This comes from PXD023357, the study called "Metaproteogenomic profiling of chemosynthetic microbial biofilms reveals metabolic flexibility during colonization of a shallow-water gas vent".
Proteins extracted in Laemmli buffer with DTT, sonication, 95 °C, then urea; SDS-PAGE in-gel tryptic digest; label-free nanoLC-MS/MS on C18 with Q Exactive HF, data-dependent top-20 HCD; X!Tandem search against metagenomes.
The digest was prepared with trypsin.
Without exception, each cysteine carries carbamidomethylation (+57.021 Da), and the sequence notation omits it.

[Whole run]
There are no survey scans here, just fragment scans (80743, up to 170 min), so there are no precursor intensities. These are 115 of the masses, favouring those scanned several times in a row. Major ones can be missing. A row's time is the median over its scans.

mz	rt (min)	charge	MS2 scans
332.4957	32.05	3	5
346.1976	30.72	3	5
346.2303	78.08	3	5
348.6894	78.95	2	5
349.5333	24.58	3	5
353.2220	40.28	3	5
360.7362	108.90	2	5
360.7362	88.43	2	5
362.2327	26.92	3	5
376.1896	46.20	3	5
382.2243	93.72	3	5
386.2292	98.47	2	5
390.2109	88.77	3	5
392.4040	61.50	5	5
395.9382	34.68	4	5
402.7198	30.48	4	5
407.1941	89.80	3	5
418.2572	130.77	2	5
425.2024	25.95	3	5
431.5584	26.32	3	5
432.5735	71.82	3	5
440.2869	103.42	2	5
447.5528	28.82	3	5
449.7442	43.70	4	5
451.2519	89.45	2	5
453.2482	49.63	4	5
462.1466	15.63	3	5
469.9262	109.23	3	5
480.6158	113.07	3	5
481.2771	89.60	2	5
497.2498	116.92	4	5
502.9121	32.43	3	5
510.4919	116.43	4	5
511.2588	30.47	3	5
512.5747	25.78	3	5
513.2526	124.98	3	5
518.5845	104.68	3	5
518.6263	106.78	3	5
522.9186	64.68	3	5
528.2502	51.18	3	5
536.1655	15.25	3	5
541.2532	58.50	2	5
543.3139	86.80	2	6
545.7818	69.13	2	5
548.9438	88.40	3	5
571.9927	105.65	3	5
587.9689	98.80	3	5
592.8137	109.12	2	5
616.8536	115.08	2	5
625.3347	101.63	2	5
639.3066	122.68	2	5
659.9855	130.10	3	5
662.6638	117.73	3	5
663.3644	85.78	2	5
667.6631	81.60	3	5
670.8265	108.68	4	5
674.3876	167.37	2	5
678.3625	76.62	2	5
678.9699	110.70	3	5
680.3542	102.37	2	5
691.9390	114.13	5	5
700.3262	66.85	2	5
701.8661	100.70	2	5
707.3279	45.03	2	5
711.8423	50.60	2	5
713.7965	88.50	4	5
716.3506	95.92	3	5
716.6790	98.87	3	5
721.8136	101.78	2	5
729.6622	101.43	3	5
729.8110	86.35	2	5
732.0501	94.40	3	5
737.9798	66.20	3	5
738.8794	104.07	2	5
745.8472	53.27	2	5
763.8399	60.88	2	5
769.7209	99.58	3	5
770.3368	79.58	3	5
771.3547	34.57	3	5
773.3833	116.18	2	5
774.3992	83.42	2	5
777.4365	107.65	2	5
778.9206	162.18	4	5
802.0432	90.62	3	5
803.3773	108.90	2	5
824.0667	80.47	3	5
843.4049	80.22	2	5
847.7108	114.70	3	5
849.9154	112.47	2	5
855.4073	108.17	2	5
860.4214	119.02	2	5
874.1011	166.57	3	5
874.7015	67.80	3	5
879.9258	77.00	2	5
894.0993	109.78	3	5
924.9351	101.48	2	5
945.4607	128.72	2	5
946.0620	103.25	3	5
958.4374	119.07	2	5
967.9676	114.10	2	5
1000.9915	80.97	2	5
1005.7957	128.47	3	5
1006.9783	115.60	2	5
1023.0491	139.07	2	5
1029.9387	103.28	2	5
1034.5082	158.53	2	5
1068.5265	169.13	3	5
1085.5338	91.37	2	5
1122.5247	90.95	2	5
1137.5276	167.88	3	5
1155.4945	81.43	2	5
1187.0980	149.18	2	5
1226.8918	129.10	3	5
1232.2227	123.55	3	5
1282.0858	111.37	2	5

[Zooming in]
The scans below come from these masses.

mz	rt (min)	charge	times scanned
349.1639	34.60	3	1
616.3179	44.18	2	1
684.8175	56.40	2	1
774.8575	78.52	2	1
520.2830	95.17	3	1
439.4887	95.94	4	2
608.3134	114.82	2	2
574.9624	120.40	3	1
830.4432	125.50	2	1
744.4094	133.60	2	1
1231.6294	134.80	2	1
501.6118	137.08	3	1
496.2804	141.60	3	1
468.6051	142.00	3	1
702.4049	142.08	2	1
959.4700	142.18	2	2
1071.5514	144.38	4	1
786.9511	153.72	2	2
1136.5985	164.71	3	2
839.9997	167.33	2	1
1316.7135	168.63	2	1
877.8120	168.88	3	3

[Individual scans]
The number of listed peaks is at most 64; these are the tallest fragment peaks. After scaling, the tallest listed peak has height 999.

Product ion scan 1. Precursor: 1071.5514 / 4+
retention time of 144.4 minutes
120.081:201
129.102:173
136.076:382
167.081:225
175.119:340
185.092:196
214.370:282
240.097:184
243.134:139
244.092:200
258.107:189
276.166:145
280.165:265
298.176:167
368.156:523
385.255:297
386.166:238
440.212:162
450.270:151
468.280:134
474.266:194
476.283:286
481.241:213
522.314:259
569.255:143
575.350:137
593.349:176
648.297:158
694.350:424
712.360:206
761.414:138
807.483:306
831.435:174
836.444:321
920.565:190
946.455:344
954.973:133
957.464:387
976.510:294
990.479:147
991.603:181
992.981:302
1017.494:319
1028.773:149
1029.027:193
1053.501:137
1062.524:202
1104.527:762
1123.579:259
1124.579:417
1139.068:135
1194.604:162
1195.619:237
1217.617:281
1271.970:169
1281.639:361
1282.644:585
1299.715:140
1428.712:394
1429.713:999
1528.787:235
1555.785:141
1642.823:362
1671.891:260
Rank 1: VAPSLPENVEVNELGENRSEVIAYPFESGYAITLAHPLR with an M+2 precursor
Chance of being right: 0.45
Could also be: VAPSLPEN(+0.98)VEVNELGENRSEVIAYPFESGYAITLAHPLR with an M+1 precursor - 0.05; VAPSLPENVEVN(+0.98)ELGENRSEVIAYPFESGYAITLAHPLR with an M+1 precursor - 0.05; VAPSLPENVEVNELGEN(+0.98)RSEVIAYPFESGYAITLAHPLR with an M+1 precursor - 0.05
Matched peaks for the leading candidate: 175.119 y1+ +R | 385.255 y3+ +PL | 522.314 y4+ +H | 593.349 y5+ +A | 807.483 y7+ +TL | 920.565 y8+ +I | 991.603 y9+ +A | 1671.891 y15+ | 836.444 y15++ | 1271.970 y34+++ | 468.280 b5+ | 450.270 b5-H2O+ | 280.165 int(PSL-H2O) | 298.176 int(PSL) | 440.212 int(PENV) | 569.255 int(PENVE) | 120.081 F immonium | 136.076 Y immonium

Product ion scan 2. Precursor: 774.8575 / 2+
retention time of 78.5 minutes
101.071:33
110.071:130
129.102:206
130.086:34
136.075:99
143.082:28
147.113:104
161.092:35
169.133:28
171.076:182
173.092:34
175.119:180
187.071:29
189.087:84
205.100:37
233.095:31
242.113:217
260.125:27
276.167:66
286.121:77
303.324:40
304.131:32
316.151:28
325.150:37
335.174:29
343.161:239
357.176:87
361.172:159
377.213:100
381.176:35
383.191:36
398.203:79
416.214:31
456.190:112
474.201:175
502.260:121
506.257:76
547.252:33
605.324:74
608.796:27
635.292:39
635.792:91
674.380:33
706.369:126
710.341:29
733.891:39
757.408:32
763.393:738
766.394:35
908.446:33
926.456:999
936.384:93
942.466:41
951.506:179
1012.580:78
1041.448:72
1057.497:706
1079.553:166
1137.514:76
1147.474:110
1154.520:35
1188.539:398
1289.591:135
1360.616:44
Rank 1: STATMMYGTVETTR
Chance of being right: 0.99
Could also be: none
Matched peaks: 175.119 y1+ +R | 276.167 y2+ +T | 377.213 y3+ +T | 506.257 y4+ +E | 605.324 y5+ +V | 706.369 y6+ +T | 763.393 y7+ +G | 926.456 y8+ +Y | 1057.497 y9+ +M | 1188.539 y10+ +M | 1289.591 y11+ +T | 1360.616 y12+ +A | 189.087 b2+ +ST | 260.125 b3+ +A | 361.172 b4+ +T | 908.446 y8-H2O+ | 171.076 b2-H2O+ | 242.113 b3-H2O+ | 343.161 b4-H2O+ | 474.201 b5-H2O+ | 161.092 a2+ | 173.092 int(TA) | 205.100 int(TM-CO) | 233.095 int(TM) | 286.121 int(ATM-H2O) | 304.131 int(ATM) | 136.075 Y immonium

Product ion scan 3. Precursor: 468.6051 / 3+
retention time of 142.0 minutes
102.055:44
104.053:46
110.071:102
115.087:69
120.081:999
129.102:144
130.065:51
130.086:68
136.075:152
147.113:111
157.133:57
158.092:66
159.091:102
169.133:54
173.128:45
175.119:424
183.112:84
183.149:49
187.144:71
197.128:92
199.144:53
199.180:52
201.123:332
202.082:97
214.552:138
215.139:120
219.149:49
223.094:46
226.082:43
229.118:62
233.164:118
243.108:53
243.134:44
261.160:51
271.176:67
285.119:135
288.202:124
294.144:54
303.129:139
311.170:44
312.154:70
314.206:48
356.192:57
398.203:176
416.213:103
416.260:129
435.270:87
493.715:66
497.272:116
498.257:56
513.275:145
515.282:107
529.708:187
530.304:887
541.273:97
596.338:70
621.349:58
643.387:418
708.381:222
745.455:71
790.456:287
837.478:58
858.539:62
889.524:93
Rank 1: SNTIVVFINQIR
Chance of being right: 0.99
Could also be: none
Matched peaks: 175.119 y1+ +R | 288.202 y2+ +I | 416.260 y3+ +Q | 530.304 y4+ +N | 643.387 y5+ +I | 790.456 y6+ +F | 889.524 y7+ +V | 202.082 b2+ +SN | 303.129 b3+ +T | 416.213 b4+ +I | 515.282 b5+ +V | 158.092 y1-NH3+ | 271.176 y2-NH3+ | 513.275 y4-NH3+ | 285.119 b3-H2O+ | 398.203 b4-H2O+ | 497.272 b5-H2O+ | 498.257 b5-NH3+ | 596.338 b6-H2O+ | 187.144 int(TI-CO) | 197.128 int(TI-H2O) | 199.144 int(VV) | 215.139 int(TI) | 233.164 int(FI-CO) | 243.108 int(NQ) | 261.160 int(FI) | 314.206 int(TIV) | 356.192 int(INQ) | 120.081 F immonium

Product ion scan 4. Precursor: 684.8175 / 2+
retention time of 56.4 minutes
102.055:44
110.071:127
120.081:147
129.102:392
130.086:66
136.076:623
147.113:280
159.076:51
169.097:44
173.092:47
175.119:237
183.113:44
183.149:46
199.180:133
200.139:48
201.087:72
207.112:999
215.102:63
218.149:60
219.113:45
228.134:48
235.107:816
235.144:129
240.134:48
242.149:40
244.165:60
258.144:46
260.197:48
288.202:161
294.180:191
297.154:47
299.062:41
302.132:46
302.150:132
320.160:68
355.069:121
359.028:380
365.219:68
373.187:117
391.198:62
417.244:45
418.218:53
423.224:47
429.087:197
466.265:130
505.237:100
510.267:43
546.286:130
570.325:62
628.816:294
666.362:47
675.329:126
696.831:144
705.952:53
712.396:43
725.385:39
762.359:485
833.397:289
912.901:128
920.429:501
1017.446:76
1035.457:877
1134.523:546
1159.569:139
Rank 1: AYVDSASEEEIR
Chance of being right: 0.99
Could also be: none
Matched peaks: 175.119 y1+ +R | 288.202 y2+ +I | 417.244 y3+ +E | 546.286 y4+ +E | 675.329 y5+ +E | 762.359 y6+ +S | 833.397 y7+ +A | 920.429 y8+ +S | 1035.457 y9+ +D | 1134.523 y10+ +V | 235.107 b2+ +AY | 1017.446 y9-H2O+ | 207.112 a2+ | 159.076 int(SA) | 215.102 int(VD) | 302.132 int(VDS) | 102.055 E immonium | 136.076 Y immonium

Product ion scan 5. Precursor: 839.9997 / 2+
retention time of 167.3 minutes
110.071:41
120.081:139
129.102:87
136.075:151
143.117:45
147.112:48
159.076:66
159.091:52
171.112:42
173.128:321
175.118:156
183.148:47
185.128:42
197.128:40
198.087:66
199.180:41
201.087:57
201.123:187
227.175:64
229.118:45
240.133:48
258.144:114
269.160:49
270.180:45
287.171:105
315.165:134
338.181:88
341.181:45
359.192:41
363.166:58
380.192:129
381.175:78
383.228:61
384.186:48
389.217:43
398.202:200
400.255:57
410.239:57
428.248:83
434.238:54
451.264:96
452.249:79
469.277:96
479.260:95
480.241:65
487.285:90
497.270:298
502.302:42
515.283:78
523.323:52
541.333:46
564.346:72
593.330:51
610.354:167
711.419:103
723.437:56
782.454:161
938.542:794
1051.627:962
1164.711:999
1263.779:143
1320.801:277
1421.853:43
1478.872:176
Rank 1: SIGTGVILVGAFLLYR
Chance of being right: 0.99
Could also be: none
Matched peaks: 175.118 y1+ +R | 338.181 y2+ +Y | 451.264 y3+ +L | 564.346 y4+ +L | 711.419 y5+ +F | 782.454 y6+ +A | 938.542 y8+ +VG | 1051.627 y9+ +L | 1164.711 y10+ +I | 1263.779 y11+ +V | 1320.801 y12+ +G | 1421.853 y13+ +T | 1478.872 y14+ +G | 201.123 b2+ +SI | 258.144 b3+ +G | 359.192 b4+ +T | 515.283 b6+ +GV | 434.238 y3-NH3+ | 240.133 b3-H2O+ | 341.181 b4-H2O+ | 398.202 b5-H2O+ | 497.270 b6-H2O+ | 610.354 b7-H2O+ | 723.437 b8-H2O+ | 173.128 a2+ | 487.285 a6+ | 143.117 int(IG-CO) | 159.076 int(GT) | 171.112 int(IG) | 199.180 int(IL-CO) | 227.175 int(IL) | 270.180 int(GVI) | 315.165 int(GTGV) | 389.217 int(GAFL) | 120.081 F immonium | 136.075 Y immonium

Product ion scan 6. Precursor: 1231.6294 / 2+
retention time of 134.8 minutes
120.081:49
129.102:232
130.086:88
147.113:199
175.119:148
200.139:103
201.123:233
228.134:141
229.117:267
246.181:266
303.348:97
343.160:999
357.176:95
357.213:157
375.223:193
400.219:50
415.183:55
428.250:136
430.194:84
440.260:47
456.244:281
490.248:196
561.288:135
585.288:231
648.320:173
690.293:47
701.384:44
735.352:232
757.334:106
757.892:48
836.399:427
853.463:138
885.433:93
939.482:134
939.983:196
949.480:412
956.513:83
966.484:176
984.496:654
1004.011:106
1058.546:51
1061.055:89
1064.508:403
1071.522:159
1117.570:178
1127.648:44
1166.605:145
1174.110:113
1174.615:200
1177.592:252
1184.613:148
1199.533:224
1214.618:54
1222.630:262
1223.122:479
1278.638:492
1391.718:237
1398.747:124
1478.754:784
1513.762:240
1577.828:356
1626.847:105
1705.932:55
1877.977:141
Rank 1: unassigned

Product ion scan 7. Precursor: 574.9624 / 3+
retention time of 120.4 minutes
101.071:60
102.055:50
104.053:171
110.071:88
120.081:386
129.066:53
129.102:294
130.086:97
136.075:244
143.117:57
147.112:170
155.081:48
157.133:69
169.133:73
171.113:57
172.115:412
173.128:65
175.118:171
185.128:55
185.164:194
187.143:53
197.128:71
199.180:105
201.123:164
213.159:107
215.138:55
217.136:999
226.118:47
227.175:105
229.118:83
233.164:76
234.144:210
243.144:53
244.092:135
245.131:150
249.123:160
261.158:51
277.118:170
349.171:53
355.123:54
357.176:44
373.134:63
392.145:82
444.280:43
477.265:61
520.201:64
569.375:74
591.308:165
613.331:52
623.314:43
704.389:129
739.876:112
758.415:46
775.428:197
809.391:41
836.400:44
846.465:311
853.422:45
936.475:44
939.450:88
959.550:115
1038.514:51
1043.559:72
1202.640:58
Rank 1: MIFEDQLAAIKNDSK
Chance of being right: 0.98
Could also be: none
Matched peaks: 147.112 y1+ +K | 234.144 y2+ +S | 349.171 y3+ +D | 591.308 y5+ +KN | 704.389 y6+ +I | 775.428 y7+ +A | 846.465 y8+ +A | 959.550 y9+ +L | 1202.640 y11+ +DQ | 739.876 y13++ +FE | 245.131 b2+ +MI | 129.102 y1-H2O+ | 130.086 y1-NH3+ | 217.136 a2+ | 157.133 int(LA-CO) | 185.128 int(LA) | 233.164 int(IF-CO) | 243.144 int(KN) | 244.092 int(DQ) | 249.123 int(FE-CO) | 261.158 int(IF) | 277.118 int(FE) | 355.123 int(EDQ-H2O) | 357.176 int(DQL) | 373.134 int(EDQ) | 392.145 int(FED) | 520.201 int(FEDQ) | 101.071 Q immonium | 102.055 E immonium | 104.053 M immonium | 120.081 F immonium

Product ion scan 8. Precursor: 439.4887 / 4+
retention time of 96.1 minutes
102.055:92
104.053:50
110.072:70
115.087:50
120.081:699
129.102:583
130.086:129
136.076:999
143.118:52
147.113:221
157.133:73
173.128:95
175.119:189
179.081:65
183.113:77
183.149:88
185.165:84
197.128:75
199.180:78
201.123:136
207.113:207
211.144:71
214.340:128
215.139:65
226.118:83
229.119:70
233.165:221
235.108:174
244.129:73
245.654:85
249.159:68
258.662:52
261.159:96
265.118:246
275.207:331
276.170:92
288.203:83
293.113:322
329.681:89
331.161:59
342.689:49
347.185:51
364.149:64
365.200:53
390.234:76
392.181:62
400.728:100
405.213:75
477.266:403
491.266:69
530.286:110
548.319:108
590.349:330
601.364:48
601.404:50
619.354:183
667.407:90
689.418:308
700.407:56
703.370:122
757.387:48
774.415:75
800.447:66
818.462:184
Rank 1: FKEINAAYEVLSDKK
Chance of being right: 0.99
Could also be: none
Matched peaks: 147.113 y1+ +K | 275.207 y2+ +K | 390.234 y3+ +D | 477.266 y4+ +S | 590.349 y5+ +L | 689.418 y6+ +V | 818.462 y7+ +E | 491.266 y8++ +Y | 276.170 b2+ +FK | 405.213 b3+ +E | 703.370 b6+ +INA | 774.415 b7+ +A | 129.102 y1-H2O+ | 130.086 y1-NH3+ | 800.447 y7-H2O+ | 400.728 y7-H2O++ | 757.387 b7-NH3+ | 173.128 int(LS-CO) | 183.113 int(LS-H2O) | 201.123 int(LS) | 207.113 int(AY-CO) | 229.119 int(EV) | 235.108 int(AY) | 244.129 int(DK) | 265.118 int(YE-CO) | 293.113 int(YE) | 331.161 int(SDK) | 364.149 int(AYE) | 392.181 int(YEV) | 102.055 E immonium | 120.081 F immonium | 136.076 Y immonium

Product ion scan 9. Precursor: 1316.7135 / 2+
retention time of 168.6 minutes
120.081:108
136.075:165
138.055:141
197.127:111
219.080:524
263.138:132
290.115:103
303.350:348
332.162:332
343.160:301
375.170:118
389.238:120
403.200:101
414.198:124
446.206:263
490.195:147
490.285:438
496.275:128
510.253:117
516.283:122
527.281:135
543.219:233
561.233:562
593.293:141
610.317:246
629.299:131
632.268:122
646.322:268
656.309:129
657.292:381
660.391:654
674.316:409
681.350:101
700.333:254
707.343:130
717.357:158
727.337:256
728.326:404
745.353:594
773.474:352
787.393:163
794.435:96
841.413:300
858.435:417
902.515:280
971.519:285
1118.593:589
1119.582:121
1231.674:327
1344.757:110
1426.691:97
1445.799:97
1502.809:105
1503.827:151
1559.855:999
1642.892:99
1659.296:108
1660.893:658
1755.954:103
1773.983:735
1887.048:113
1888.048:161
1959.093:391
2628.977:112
Rank 1: AMLN(+0.98)DIAILTGATLITDELGLTLEK with an M+2 precursor
Chance of being right: 0.85
Could also be: none
Matched peaks: 389.238 y3+ +LEK | 490.285 y4+ +T | 660.391 y6+ +GL | 773.474 y7+ +L | 902.515 y8+ +E | 1118.593 y10+ +TD | 1231.674 y11+ +I | 1344.757 y12+ +L | 1445.799 y13+ +T

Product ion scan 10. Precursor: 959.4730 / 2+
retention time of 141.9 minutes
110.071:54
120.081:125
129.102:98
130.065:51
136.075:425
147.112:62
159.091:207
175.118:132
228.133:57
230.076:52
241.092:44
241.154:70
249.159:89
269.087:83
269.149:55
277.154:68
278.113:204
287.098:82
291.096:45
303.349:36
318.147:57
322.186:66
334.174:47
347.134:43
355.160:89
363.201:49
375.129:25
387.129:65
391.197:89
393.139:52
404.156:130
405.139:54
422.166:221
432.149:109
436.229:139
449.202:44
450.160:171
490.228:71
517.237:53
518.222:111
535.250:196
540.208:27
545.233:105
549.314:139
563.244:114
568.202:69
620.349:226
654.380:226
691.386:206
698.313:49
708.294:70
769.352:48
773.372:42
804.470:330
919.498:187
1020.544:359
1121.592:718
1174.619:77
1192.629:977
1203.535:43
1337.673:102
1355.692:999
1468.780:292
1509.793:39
Rank 1: GDGGYLYATTDLAALNFR
Chance of being right: 0.99
Could also be: none
Matched peaks: 175.118 y1+ +R | 322.186 y2+ +F | 436.229 y3+ +N | 549.314 y4+ +L | 620.349 y5+ +A | 691.386 y6+ +A | 804.470 y7+ +L | 919.498 y8+ +D | 1020.544 y9+ +T | 1121.592 y10+ +T | 1192.629 y11+ +A | 1355.692 y12+ +Y | 1468.780 y13+ +L | 230.076 b3+ +GDG | 287.098 b4+ +G | 450.160 b5+ +Y | 563.244 b6+ +L | 1174.619 y11-H2O+ | 1337.673 y12-H2O+ | 269.087 b4-H2O+ | 432.149 b5-H2O+ | 545.233 b6-H2O+ | 708.294 b7-H2O+ | 422.166 a5+ | 535.250 a6+ | 228.133 int(LN) | 249.159 int(YL-CO) | 277.154 int(YL) | 278.113 int(GGY) | 334.174 int(GYL) | 391.197 int(GGYL) | 393.139 int(DGGY) | 120.081 F immonium | 136.075 Y immonium

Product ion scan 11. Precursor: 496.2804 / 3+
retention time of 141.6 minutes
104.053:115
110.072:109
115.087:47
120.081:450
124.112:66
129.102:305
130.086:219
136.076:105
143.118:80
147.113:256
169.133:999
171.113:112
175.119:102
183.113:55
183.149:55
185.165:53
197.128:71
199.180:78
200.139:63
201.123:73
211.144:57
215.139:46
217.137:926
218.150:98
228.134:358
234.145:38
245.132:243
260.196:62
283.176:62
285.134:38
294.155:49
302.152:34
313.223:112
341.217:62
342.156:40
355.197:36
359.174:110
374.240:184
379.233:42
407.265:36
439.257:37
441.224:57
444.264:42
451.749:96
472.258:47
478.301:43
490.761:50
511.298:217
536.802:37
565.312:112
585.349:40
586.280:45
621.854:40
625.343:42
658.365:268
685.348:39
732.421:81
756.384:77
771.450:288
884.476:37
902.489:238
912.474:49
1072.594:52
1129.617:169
Rank 1: LMIGGLMLFHGVAK
Chance of being right: 0.99
Could also be: none
Matched peaks: 147.113 y1+ +K | 218.150 y2+ +A | 374.240 y4+ +GV | 511.298 y5+ +H | 658.365 y6+ +F | 771.450 y7+ +L | 902.489 y8+ +M | 451.749 y8++ | 1072.594 y10+ +GL | 536.802 y10++ | 1129.617 y11+ +G | 565.312 y11++ | 621.854 y12++ +I | 245.132 b2+ +LM | 472.258 b5+ +IGG | 129.102 y1-H2O+ | 130.086 y1-NH3+ | 200.139 y2-H2O+ | 201.123 y2-NH3+ | 217.137 a2+ | 444.264 a5+ | 143.118 int(IG-CO) | 171.113 int(IG) | 228.134 int(IGG) | 285.134 int(FH) | 294.155 int(HGV) | 302.152 int(MIG) | 341.217 int(IGGL) | 342.156 int(FHG) | 359.174 int(MIGG) | 441.224 int(FHGV) | 104.053 M immonium | 110.072 H immonium | 120.081 F immonium

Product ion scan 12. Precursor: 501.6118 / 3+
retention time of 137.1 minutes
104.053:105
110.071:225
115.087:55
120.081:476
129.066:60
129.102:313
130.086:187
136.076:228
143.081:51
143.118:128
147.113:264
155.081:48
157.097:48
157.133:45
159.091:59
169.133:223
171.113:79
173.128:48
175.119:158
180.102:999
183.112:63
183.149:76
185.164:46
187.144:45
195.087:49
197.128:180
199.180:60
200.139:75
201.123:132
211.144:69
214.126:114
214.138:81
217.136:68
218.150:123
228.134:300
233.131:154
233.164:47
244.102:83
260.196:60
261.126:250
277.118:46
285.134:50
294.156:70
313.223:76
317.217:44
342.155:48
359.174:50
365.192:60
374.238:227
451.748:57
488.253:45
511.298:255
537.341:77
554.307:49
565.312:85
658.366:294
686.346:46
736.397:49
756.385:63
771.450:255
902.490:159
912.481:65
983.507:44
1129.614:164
Compared with scan 11, this peptide measures about 15.99 Da heavier. Recurring here: that scan's y4+, y5+, y6+, y7+, y8+, y8++, y11+ and y11++. Moved by the same mass: that scan's b2+ to 261.126, b5+ to 488.253.
Rank 1: LM(+15.99)IGGLMLFHGVAK
Chance of being right: 0.99
Could also be: none
Matched peaks: 147.113 y1+ +K | 218.150 y2+ +A | 317.217 y3+ +V | 374.238 y4+ +G | 511.298 y5+ +H | 658.366 y6+ +F | 771.450 y7+ +L | 902.490 y8+ +M | 451.748 y8++ | 1129.614 y11+ +GGL | 565.312 y11++ | 261.126 b2+ +LM(+15.99) | 488.253 b5+ +IGG | 129.102 y1-H2O+ | 130.086 y1-NH3+ | 200.139 y2-H2O+ | 201.123 y2-NH3+ | 197.128 b2-CH4SO+ | 537.341 b6-CH4SO+ | 233.131 a2+ | 143.118 int(IG-CO) | 157.097 int(GV) | 171.113 int(IG) | 195.087 int(HG) | 228.134 int(IGG) | 285.134 int(FH) | 294.156 int(HGV) | 342.155 int(FHG) | 359.174 int(GGLM) | 365.192 int(HGVA) | 104.053 M immonium | 110.071 H immonium | 120.081 F immonium

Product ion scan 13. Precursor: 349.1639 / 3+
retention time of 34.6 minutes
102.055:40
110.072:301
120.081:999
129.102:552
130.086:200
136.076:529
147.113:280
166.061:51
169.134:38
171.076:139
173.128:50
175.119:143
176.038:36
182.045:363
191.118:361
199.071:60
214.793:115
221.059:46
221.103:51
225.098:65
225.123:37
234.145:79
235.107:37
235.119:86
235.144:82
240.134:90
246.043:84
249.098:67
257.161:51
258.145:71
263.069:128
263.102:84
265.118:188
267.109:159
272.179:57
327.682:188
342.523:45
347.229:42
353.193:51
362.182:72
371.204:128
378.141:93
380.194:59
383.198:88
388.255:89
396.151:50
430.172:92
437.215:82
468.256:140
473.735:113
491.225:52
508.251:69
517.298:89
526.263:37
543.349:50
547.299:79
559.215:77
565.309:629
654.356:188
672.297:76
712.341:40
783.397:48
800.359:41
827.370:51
Rank 1: AFDM(+15.99)PPHSK
Chance of being right: 0.99
Could also be: none
Matched peaks: 147.113 y1+ +K | 234.145 y2+ +S | 371.204 y3+ +H | 468.256 y4+ +P | 565.309 y5+ +P | 712.341 y6+ +M(+15.99) | 827.370 y7+ +D | 129.102 y1-H2O+ | 130.086 y1-NH3+ | 353.193 y3-H2O+ | 547.299 y5-H2O+ | 191.118 a2+ | 110.072 H immonium | 120.081 F immonium

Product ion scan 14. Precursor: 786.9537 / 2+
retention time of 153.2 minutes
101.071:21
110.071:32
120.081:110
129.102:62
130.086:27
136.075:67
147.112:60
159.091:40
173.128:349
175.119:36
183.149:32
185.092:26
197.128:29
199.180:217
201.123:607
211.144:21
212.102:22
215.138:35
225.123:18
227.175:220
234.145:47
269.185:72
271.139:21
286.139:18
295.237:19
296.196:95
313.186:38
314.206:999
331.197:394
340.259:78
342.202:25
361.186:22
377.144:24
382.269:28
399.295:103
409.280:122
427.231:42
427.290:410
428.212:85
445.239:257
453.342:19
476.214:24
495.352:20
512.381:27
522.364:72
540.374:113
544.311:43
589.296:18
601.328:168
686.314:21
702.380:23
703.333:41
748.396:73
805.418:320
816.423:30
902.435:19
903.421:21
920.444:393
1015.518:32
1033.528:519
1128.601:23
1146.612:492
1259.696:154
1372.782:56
Rank 1: TLVLILDGFGVNPSK
Chance of being right: 0.75
Could also be: none
Matched peaks: 147.112 y1+ +K | 234.145 y2+ +S | 331.197 y3+ +P | 445.239 y4+ +N | 544.311 y5+ +V | 601.328 y6+ +G | 748.396 y7+ +F | 805.418 y8+ +G | 920.444 y9+ +D | 1033.528 y10+ +L | 1146.612 y11+ +I | 1259.696 y12+ +L | 215.138 b2+ +TL | 314.206 b3+ +V | 427.290 b4+ +L | 540.374 b5+ +I | 129.102 y1-H2O+ | 130.086 y1-NH3+ | 313.186 y3-H2O+ | 427.231 y4-H2O+ | 428.212 y4-NH3+ | 902.435 y9-H2O+ | 903.421 y9-NH3+ | 1015.518 y10-H2O+ | 1128.601 y11-H2O+ | 197.128 b2-H2O+ | 296.196 b3-H2O+ | 409.280 b4-H2O+ | 522.364 b5-H2O+ | 399.295 a4+ | 512.381 a5+ | 185.092 int(PS) | 199.180 int(LI-CO) | 212.102 int(NP) | 227.175 int(LI) | 271.139 int(GVN) | 286.139 int(LDG) | 340.259 int(LIL) | 342.202 int(ILD) | 361.186 int(GFGV) | 377.144 int(DGFG) | 120.081 F immonium

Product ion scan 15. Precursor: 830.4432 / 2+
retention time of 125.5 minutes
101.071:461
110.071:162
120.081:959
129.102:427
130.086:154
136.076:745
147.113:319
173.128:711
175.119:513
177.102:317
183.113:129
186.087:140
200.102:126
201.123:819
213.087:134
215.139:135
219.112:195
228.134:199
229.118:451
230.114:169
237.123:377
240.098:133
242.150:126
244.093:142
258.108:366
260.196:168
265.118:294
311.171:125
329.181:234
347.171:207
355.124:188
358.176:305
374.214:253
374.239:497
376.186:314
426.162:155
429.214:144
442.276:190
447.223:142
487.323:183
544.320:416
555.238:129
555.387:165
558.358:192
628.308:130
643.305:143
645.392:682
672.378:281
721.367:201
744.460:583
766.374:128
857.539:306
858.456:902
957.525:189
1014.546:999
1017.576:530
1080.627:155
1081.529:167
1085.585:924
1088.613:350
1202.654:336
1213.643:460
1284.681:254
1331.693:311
Rank 1: SLQENACIVSAINLK
Chance of being right: 0.99
Could also be: none
Matched peaks: 147.113 y1+ +K | 260.196 y2+ +L | 374.239 y3+ +N | 487.323 y4+ +I | 558.358 y5+ +A | 645.392 y6+ +S | 744.460 y7+ +V | 857.539 y8+ +I | 1017.576 y9+ +C | 1088.613 y10+ +A | 1202.654 y11+ +N | 1331.693 y12+ +E | 201.123 b2+ +SL | 329.181 b3+ +Q | 643.305 b6+ +ENA | 129.102 y1-H2O+ | 130.086 y1-NH3+ | 183.113 b2-H2O+ | 311.171 b3-H2O+ | 555.238 b5-NH3+ | 173.128 a2+ | 101.071 Q immonium

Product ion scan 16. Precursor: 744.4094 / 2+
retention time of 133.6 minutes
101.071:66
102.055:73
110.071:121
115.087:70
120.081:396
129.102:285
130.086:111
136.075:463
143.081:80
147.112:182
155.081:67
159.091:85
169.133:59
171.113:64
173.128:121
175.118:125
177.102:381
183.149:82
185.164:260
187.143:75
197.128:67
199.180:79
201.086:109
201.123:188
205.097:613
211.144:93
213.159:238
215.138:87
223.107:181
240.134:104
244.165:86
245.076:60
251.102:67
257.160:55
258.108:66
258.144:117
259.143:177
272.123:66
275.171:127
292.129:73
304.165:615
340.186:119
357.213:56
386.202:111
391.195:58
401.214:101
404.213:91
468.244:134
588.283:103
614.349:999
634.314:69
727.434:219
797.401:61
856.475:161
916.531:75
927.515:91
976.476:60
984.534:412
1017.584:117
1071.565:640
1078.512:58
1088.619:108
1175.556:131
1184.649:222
Rank 1: not identified

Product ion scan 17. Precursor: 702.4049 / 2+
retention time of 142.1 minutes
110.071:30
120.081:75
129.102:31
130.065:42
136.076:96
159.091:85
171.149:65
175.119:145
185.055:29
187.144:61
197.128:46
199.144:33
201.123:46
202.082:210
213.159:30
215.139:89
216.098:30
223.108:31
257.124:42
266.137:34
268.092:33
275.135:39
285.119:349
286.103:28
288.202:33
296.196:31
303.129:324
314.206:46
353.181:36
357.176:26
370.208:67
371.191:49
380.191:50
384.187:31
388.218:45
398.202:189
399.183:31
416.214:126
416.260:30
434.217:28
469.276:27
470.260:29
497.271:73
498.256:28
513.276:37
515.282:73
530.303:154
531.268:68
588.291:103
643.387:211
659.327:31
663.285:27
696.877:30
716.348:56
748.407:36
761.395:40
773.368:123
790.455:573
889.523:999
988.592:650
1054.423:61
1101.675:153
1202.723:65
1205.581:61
The same neutral mass as scan 3, in a different charge state and at about the same time. Recurring here: scan 3's b5+, y1+, y2+, y3+, y4+, y5+, y6+ and y7+.
Rank 1: SNTIVVFINQIR
Chance of being right: 0.99
Could also be: none
Matched peaks: 175.119 y1+ +R | 288.202 y2+ +I | 416.260 y3+ +Q | 530.303 y4+ +N | 643.387 y5+ +I | 790.455 y6+ +F | 889.523 y7+ +V | 988.592 y8+ +V | 1101.675 y9+ +I | 1202.723 y10+ +T | 202.082 b2+ +SN | 303.129 b3+ +T | 416.214 b4+ +I | 515.282 b5+ +V | 513.276 y4-NH3+ | 185.055 b2-NH3+ | 285.119 b3-H2O+ | 286.103 b3-NH3+ | 398.202 b4-H2O+ | 399.183 b4-NH3+ | 497.271 b5-H2O+ | 498.256 b5-NH3+ | 275.135 a3+ | 388.218 a4+ | 171.149 int(VV-CO) | 187.144 int(TI-CO) | 197.128 int(TI-H2O) | 199.144 int(VV) | 213.159 int(IV) | 215.139 int(TI) | 216.098 int(NT) | 296.196 int(TIV-H2O) | 314.206 int(TIV) | 469.276 int(INQI) | 120.081 F immonium

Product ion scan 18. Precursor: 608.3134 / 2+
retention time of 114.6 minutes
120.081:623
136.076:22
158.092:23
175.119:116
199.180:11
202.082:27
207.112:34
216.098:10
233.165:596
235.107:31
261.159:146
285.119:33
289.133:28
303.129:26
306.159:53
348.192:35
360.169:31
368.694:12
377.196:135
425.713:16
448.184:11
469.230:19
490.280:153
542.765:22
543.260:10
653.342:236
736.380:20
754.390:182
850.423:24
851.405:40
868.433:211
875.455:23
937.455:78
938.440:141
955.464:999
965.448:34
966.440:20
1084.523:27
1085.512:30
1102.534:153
Rank 1: LFSNTYLAMR
Chance of being right: 0.99
Could also be: none
Matched peaks: 175.119 y1+ +R | 306.159 y2+ +M | 377.196 y3+ +A | 490.280 y4+ +L | 653.342 y5+ +Y | 754.390 y6+ +T | 868.433 y7+ +N | 955.464 y8+ +S | 1102.534 y9+ +F | 261.159 b2+ +LF | 348.192 b3+ +S | 158.092 y1-NH3+ | 289.133 y2-NH3+ | 360.169 y3-NH3+ | 736.380 y6-H2O+ | 368.694 y6-H2O++ | 850.423 y7-H2O+ | 851.405 y7-NH3+ | 425.713 y7-H2O++ | 937.455 y8-H2O+ | 938.440 y8-NH3+ | 469.230 y8-H2O++ | 1084.523 y9-H2O+ | 1085.512 y9-NH3+ | 542.765 y9-H2O++ | 543.260 y9-NH3++ | 233.165 a2+ | 202.082 int(SN) | 207.112 int(FS-CO) | 216.098 int(NT) | 235.107 int(FS) | 285.119 int(SNT-H2O) | 303.129 int(SNT) | 120.081 F immonium | 136.076 Y immonium

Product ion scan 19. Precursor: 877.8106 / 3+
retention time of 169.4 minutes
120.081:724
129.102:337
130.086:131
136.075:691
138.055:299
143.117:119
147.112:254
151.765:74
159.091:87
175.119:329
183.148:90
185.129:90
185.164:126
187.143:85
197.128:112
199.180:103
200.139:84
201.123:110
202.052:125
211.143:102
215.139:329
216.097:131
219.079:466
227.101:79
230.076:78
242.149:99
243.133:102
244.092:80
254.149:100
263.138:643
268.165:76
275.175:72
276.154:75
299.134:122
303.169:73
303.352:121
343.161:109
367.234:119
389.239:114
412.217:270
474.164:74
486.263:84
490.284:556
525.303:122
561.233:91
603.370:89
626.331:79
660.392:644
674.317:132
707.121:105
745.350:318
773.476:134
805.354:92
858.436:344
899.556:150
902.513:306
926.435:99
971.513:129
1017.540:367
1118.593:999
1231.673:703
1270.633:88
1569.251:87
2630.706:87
Rank 1: AMLN(+0.98)DIAILTGATLITDELGLTLEK with an M+1 precursor
Chance of being right: 0.85
Could also be: none
Matched peaks: 147.112 y1+ +K | 276.154 y2+ +E | 389.239 y3+ +L | 490.284 y4+ +T | 603.370 y5+ +L | 660.392 y6+ +G | 773.476 y7+ +L | 902.513 y8+ +E | 1017.540 y9+ +D | 1118.593 y10+ +T | 1231.673 y11+ +I | 129.102 y1-H2O+ | 130.086 y1-NH3+

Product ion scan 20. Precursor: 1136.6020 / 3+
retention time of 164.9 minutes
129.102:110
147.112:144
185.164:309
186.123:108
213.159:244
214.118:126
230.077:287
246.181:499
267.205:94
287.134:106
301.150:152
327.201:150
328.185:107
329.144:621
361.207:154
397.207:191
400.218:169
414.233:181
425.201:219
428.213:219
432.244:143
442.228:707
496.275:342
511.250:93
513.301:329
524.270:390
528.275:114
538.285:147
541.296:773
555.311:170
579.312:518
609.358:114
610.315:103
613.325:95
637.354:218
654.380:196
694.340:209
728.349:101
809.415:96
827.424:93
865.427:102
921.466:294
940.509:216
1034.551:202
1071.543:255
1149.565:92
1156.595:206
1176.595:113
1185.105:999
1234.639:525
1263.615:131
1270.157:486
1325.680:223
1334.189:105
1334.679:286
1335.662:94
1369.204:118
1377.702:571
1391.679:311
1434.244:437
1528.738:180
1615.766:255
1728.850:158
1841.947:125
Rank 1: LVDNVLSQAVGGISNVILSHGANDINLDFADVK
Chance of being right: 0.99
Could also be: none
Matched peaks: 147.112 y1+ +K | 246.181 y2+ +V | 361.207 y3+ +D | 432.244 y4+ +A | 579.312 y5+ +F | 694.340 y6+ +D | 921.466 y8+ +NL | 1034.551 y9+ +I | 1149.565 y10+ +D | 1263.615 y11+ +N | 1391.679 y13+ +GA | 1528.738 y14+ +H | 1615.766 y15+ +S | 1728.850 y16+ +L | 1841.947 y17+ +I | 1071.543 y20++ +SNV | 1156.595 y22++ +GI | 1185.105 y23++ +G | 1234.639 y24++ +V | 1270.157 y25++ +A | 1334.189 y26++ +Q | 1377.702 y27++ +S | 1434.244 y28++ +L | 213.159 b2+ +LV | 328.185 b3+ +D | 442.228 b4+ +N | 541.296 b5+ +V | 654.380 b6+ +L | 940.509 b9+ +SQA | 129.102 y1-H2O+ | 414.233 y4-H2O+ | 1176.595 y23-NH3++ | 1325.680 y26-NH3++ | 425.201 b4-NH3+ | 524.270 b5-NH3+ | 637.354 b6-NH3+ | 185.164 a2+ | 513.301 a5+ | 186.123 int(NV-CO) | 214.118 int(NV) | 230.077 int(DN) | 287.134 int(SQA) | 301.150 int(SNV) | 327.201 int(NVL) | 329.144 int(VDN) | 400.218 int(LSQA) | 428.213 int(VDNV) | 1334.679 y26++ iso1

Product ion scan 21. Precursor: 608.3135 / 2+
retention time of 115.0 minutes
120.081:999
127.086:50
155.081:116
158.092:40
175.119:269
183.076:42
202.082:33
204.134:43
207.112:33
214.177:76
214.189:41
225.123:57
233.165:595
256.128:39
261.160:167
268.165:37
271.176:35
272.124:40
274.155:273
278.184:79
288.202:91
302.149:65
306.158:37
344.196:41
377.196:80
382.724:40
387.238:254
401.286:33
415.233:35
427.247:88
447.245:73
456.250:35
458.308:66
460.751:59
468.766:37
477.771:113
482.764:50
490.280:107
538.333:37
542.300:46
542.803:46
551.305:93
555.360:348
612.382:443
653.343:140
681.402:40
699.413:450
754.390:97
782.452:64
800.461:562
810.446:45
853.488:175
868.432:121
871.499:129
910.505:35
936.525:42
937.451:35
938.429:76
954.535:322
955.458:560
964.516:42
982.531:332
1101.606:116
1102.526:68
Same precursor as scan 18 and at about the same time. The peaks in common include scan 18's y2+, y3+, y4+, y5+, y6+, y7+, y8+ and y9+.
Rank 1: LFSNTYLAMR
Chance of being right: 0.99
Could also be: none
Matched peaks: 175.119 y1+ +R | 306.158 y2+ +M | 377.196 y3+ +A | 490.280 y4+ +L | 653.343 y5+ +Y | 754.390 y6+ +T | 868.432 y7+ +N | 955.458 y8+ +S | 1102.526 y9+ +F | 261.160 b2+ +LF | 158.092 y1-NH3+ | 937.451 y8-H2O+ | 233.165 a2+ | 120.081 F immonium

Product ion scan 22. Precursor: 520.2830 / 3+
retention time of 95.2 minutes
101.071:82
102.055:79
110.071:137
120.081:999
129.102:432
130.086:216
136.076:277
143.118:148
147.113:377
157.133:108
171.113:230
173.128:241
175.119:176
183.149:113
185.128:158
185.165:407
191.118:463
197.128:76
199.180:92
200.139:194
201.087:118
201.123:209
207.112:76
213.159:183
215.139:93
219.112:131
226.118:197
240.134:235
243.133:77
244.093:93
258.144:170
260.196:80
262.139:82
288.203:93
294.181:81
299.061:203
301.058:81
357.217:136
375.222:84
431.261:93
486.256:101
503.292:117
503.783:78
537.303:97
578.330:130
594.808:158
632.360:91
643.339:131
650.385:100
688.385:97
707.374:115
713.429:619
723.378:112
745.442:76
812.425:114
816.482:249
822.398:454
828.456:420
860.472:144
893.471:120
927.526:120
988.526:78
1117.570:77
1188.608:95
Rank 1: LGSLAEQDIEKLDK
Chance of being right: 0.99
Could also be: none
Matched peaks: 147.113 y1+ +K | 262.139 y2+ +D | 375.222 y3+ +L | 632.360 y5+ +EK | 745.442 y6+ +I | 860.472 y7+ +D | 988.526 y8+ +Q | 1117.570 y9+ +E | 1188.608 y10+ +A | 594.808 y10++ | 723.378 y13++ +GSL | 171.113 b2+ +LG | 258.144 b3+ +S | 129.102 y1-H2O+ | 130.086 y1-NH3+ | 486.256 y8-NH3++ | 240.134 b3-H2O+ | 143.118 a2+ | 101.071 Q immonium | 102.055 E immonium

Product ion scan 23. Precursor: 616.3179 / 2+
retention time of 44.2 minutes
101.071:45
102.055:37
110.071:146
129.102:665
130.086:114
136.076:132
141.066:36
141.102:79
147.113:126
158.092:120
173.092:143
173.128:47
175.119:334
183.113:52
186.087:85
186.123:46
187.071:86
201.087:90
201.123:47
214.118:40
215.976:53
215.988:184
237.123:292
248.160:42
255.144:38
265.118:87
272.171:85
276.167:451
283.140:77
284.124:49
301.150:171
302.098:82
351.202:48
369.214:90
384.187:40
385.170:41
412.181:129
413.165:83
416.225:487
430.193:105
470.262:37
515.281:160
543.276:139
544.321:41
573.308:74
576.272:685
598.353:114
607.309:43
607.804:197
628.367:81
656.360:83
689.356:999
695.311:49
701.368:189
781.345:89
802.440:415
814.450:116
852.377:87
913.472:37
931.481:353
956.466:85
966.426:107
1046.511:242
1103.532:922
Rank 1: KGDEILGNETR
Chance of being right: 0.99
Could also be: none
Matched peaks: 175.119 y1+ +R | 276.167 y2+ +T | 576.272 y5+ +GNE | 689.356 y6+ +L | 802.440 y7+ +I | 931.481 y8+ +E | 1046.511 y9+ +D | 1103.532 y10+ +G | 186.123 b2+ +KG | 301.150 b3+ +D | 430.193 b4+ +E | 543.276 b5+ +I | 656.360 b6+ +L | 956.466 b9+ +GNE | 158.092 y1-NH3+ | 913.472 y8-H2O+ | 283.140 b3-H2O+ | 284.124 b3-NH3+ | 412.181 b4-H2O+ | 413.165 b4-NH3+ | 515.281 a5+ | 628.367 a6+ | 607.309 precursor-H2O++ | 607.804 precursor-NH3++ | 302.098 int(GDE) | 102.055 E immonium

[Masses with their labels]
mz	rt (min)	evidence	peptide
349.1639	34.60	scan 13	AFDM(+15.99)PPHSK
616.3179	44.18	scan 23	KGDEILGNETR
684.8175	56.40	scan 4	AYVDSASEEEIR
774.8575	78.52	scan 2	STATMMYGTVETTR
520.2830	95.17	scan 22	LGSLAEQDIEKLDK
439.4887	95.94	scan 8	FKEINAAYEVLSDKK
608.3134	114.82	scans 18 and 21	LFSNTYLAMR
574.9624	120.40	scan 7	MIFEDQLAAIKNDSK
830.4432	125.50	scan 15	SLQENACIVSAINLK
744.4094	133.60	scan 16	unknown
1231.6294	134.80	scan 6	unknown
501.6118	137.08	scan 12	LM(+15.99)IGGLMLFHGVAK
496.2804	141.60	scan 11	LMIGGLMLFHGVAK
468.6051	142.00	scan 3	SNTIVVFINQIR
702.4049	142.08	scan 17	SNTIVVFINQIR
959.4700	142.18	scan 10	GDGGYLYATTDLAALNFR
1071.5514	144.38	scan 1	VAPSLPENVEVNELGENRSEVIAYPFESGYAITLAHPLR with an M+2 precursor (only a guess)
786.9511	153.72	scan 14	TLVLILDGFGVNPSK (uncertain)
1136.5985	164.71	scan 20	LVDNVLSQAVGGISNVILSHGANDINLDFADVK
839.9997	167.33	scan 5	SIGTGVILVGAFLLYR
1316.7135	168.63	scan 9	AMLN(+0.98)DIAILTGATLITDELGLTLEK with an M+2 precursor
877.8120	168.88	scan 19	AMLN(+0.98)DIAILTGATLITDELGLTLEK with an M+1 precursor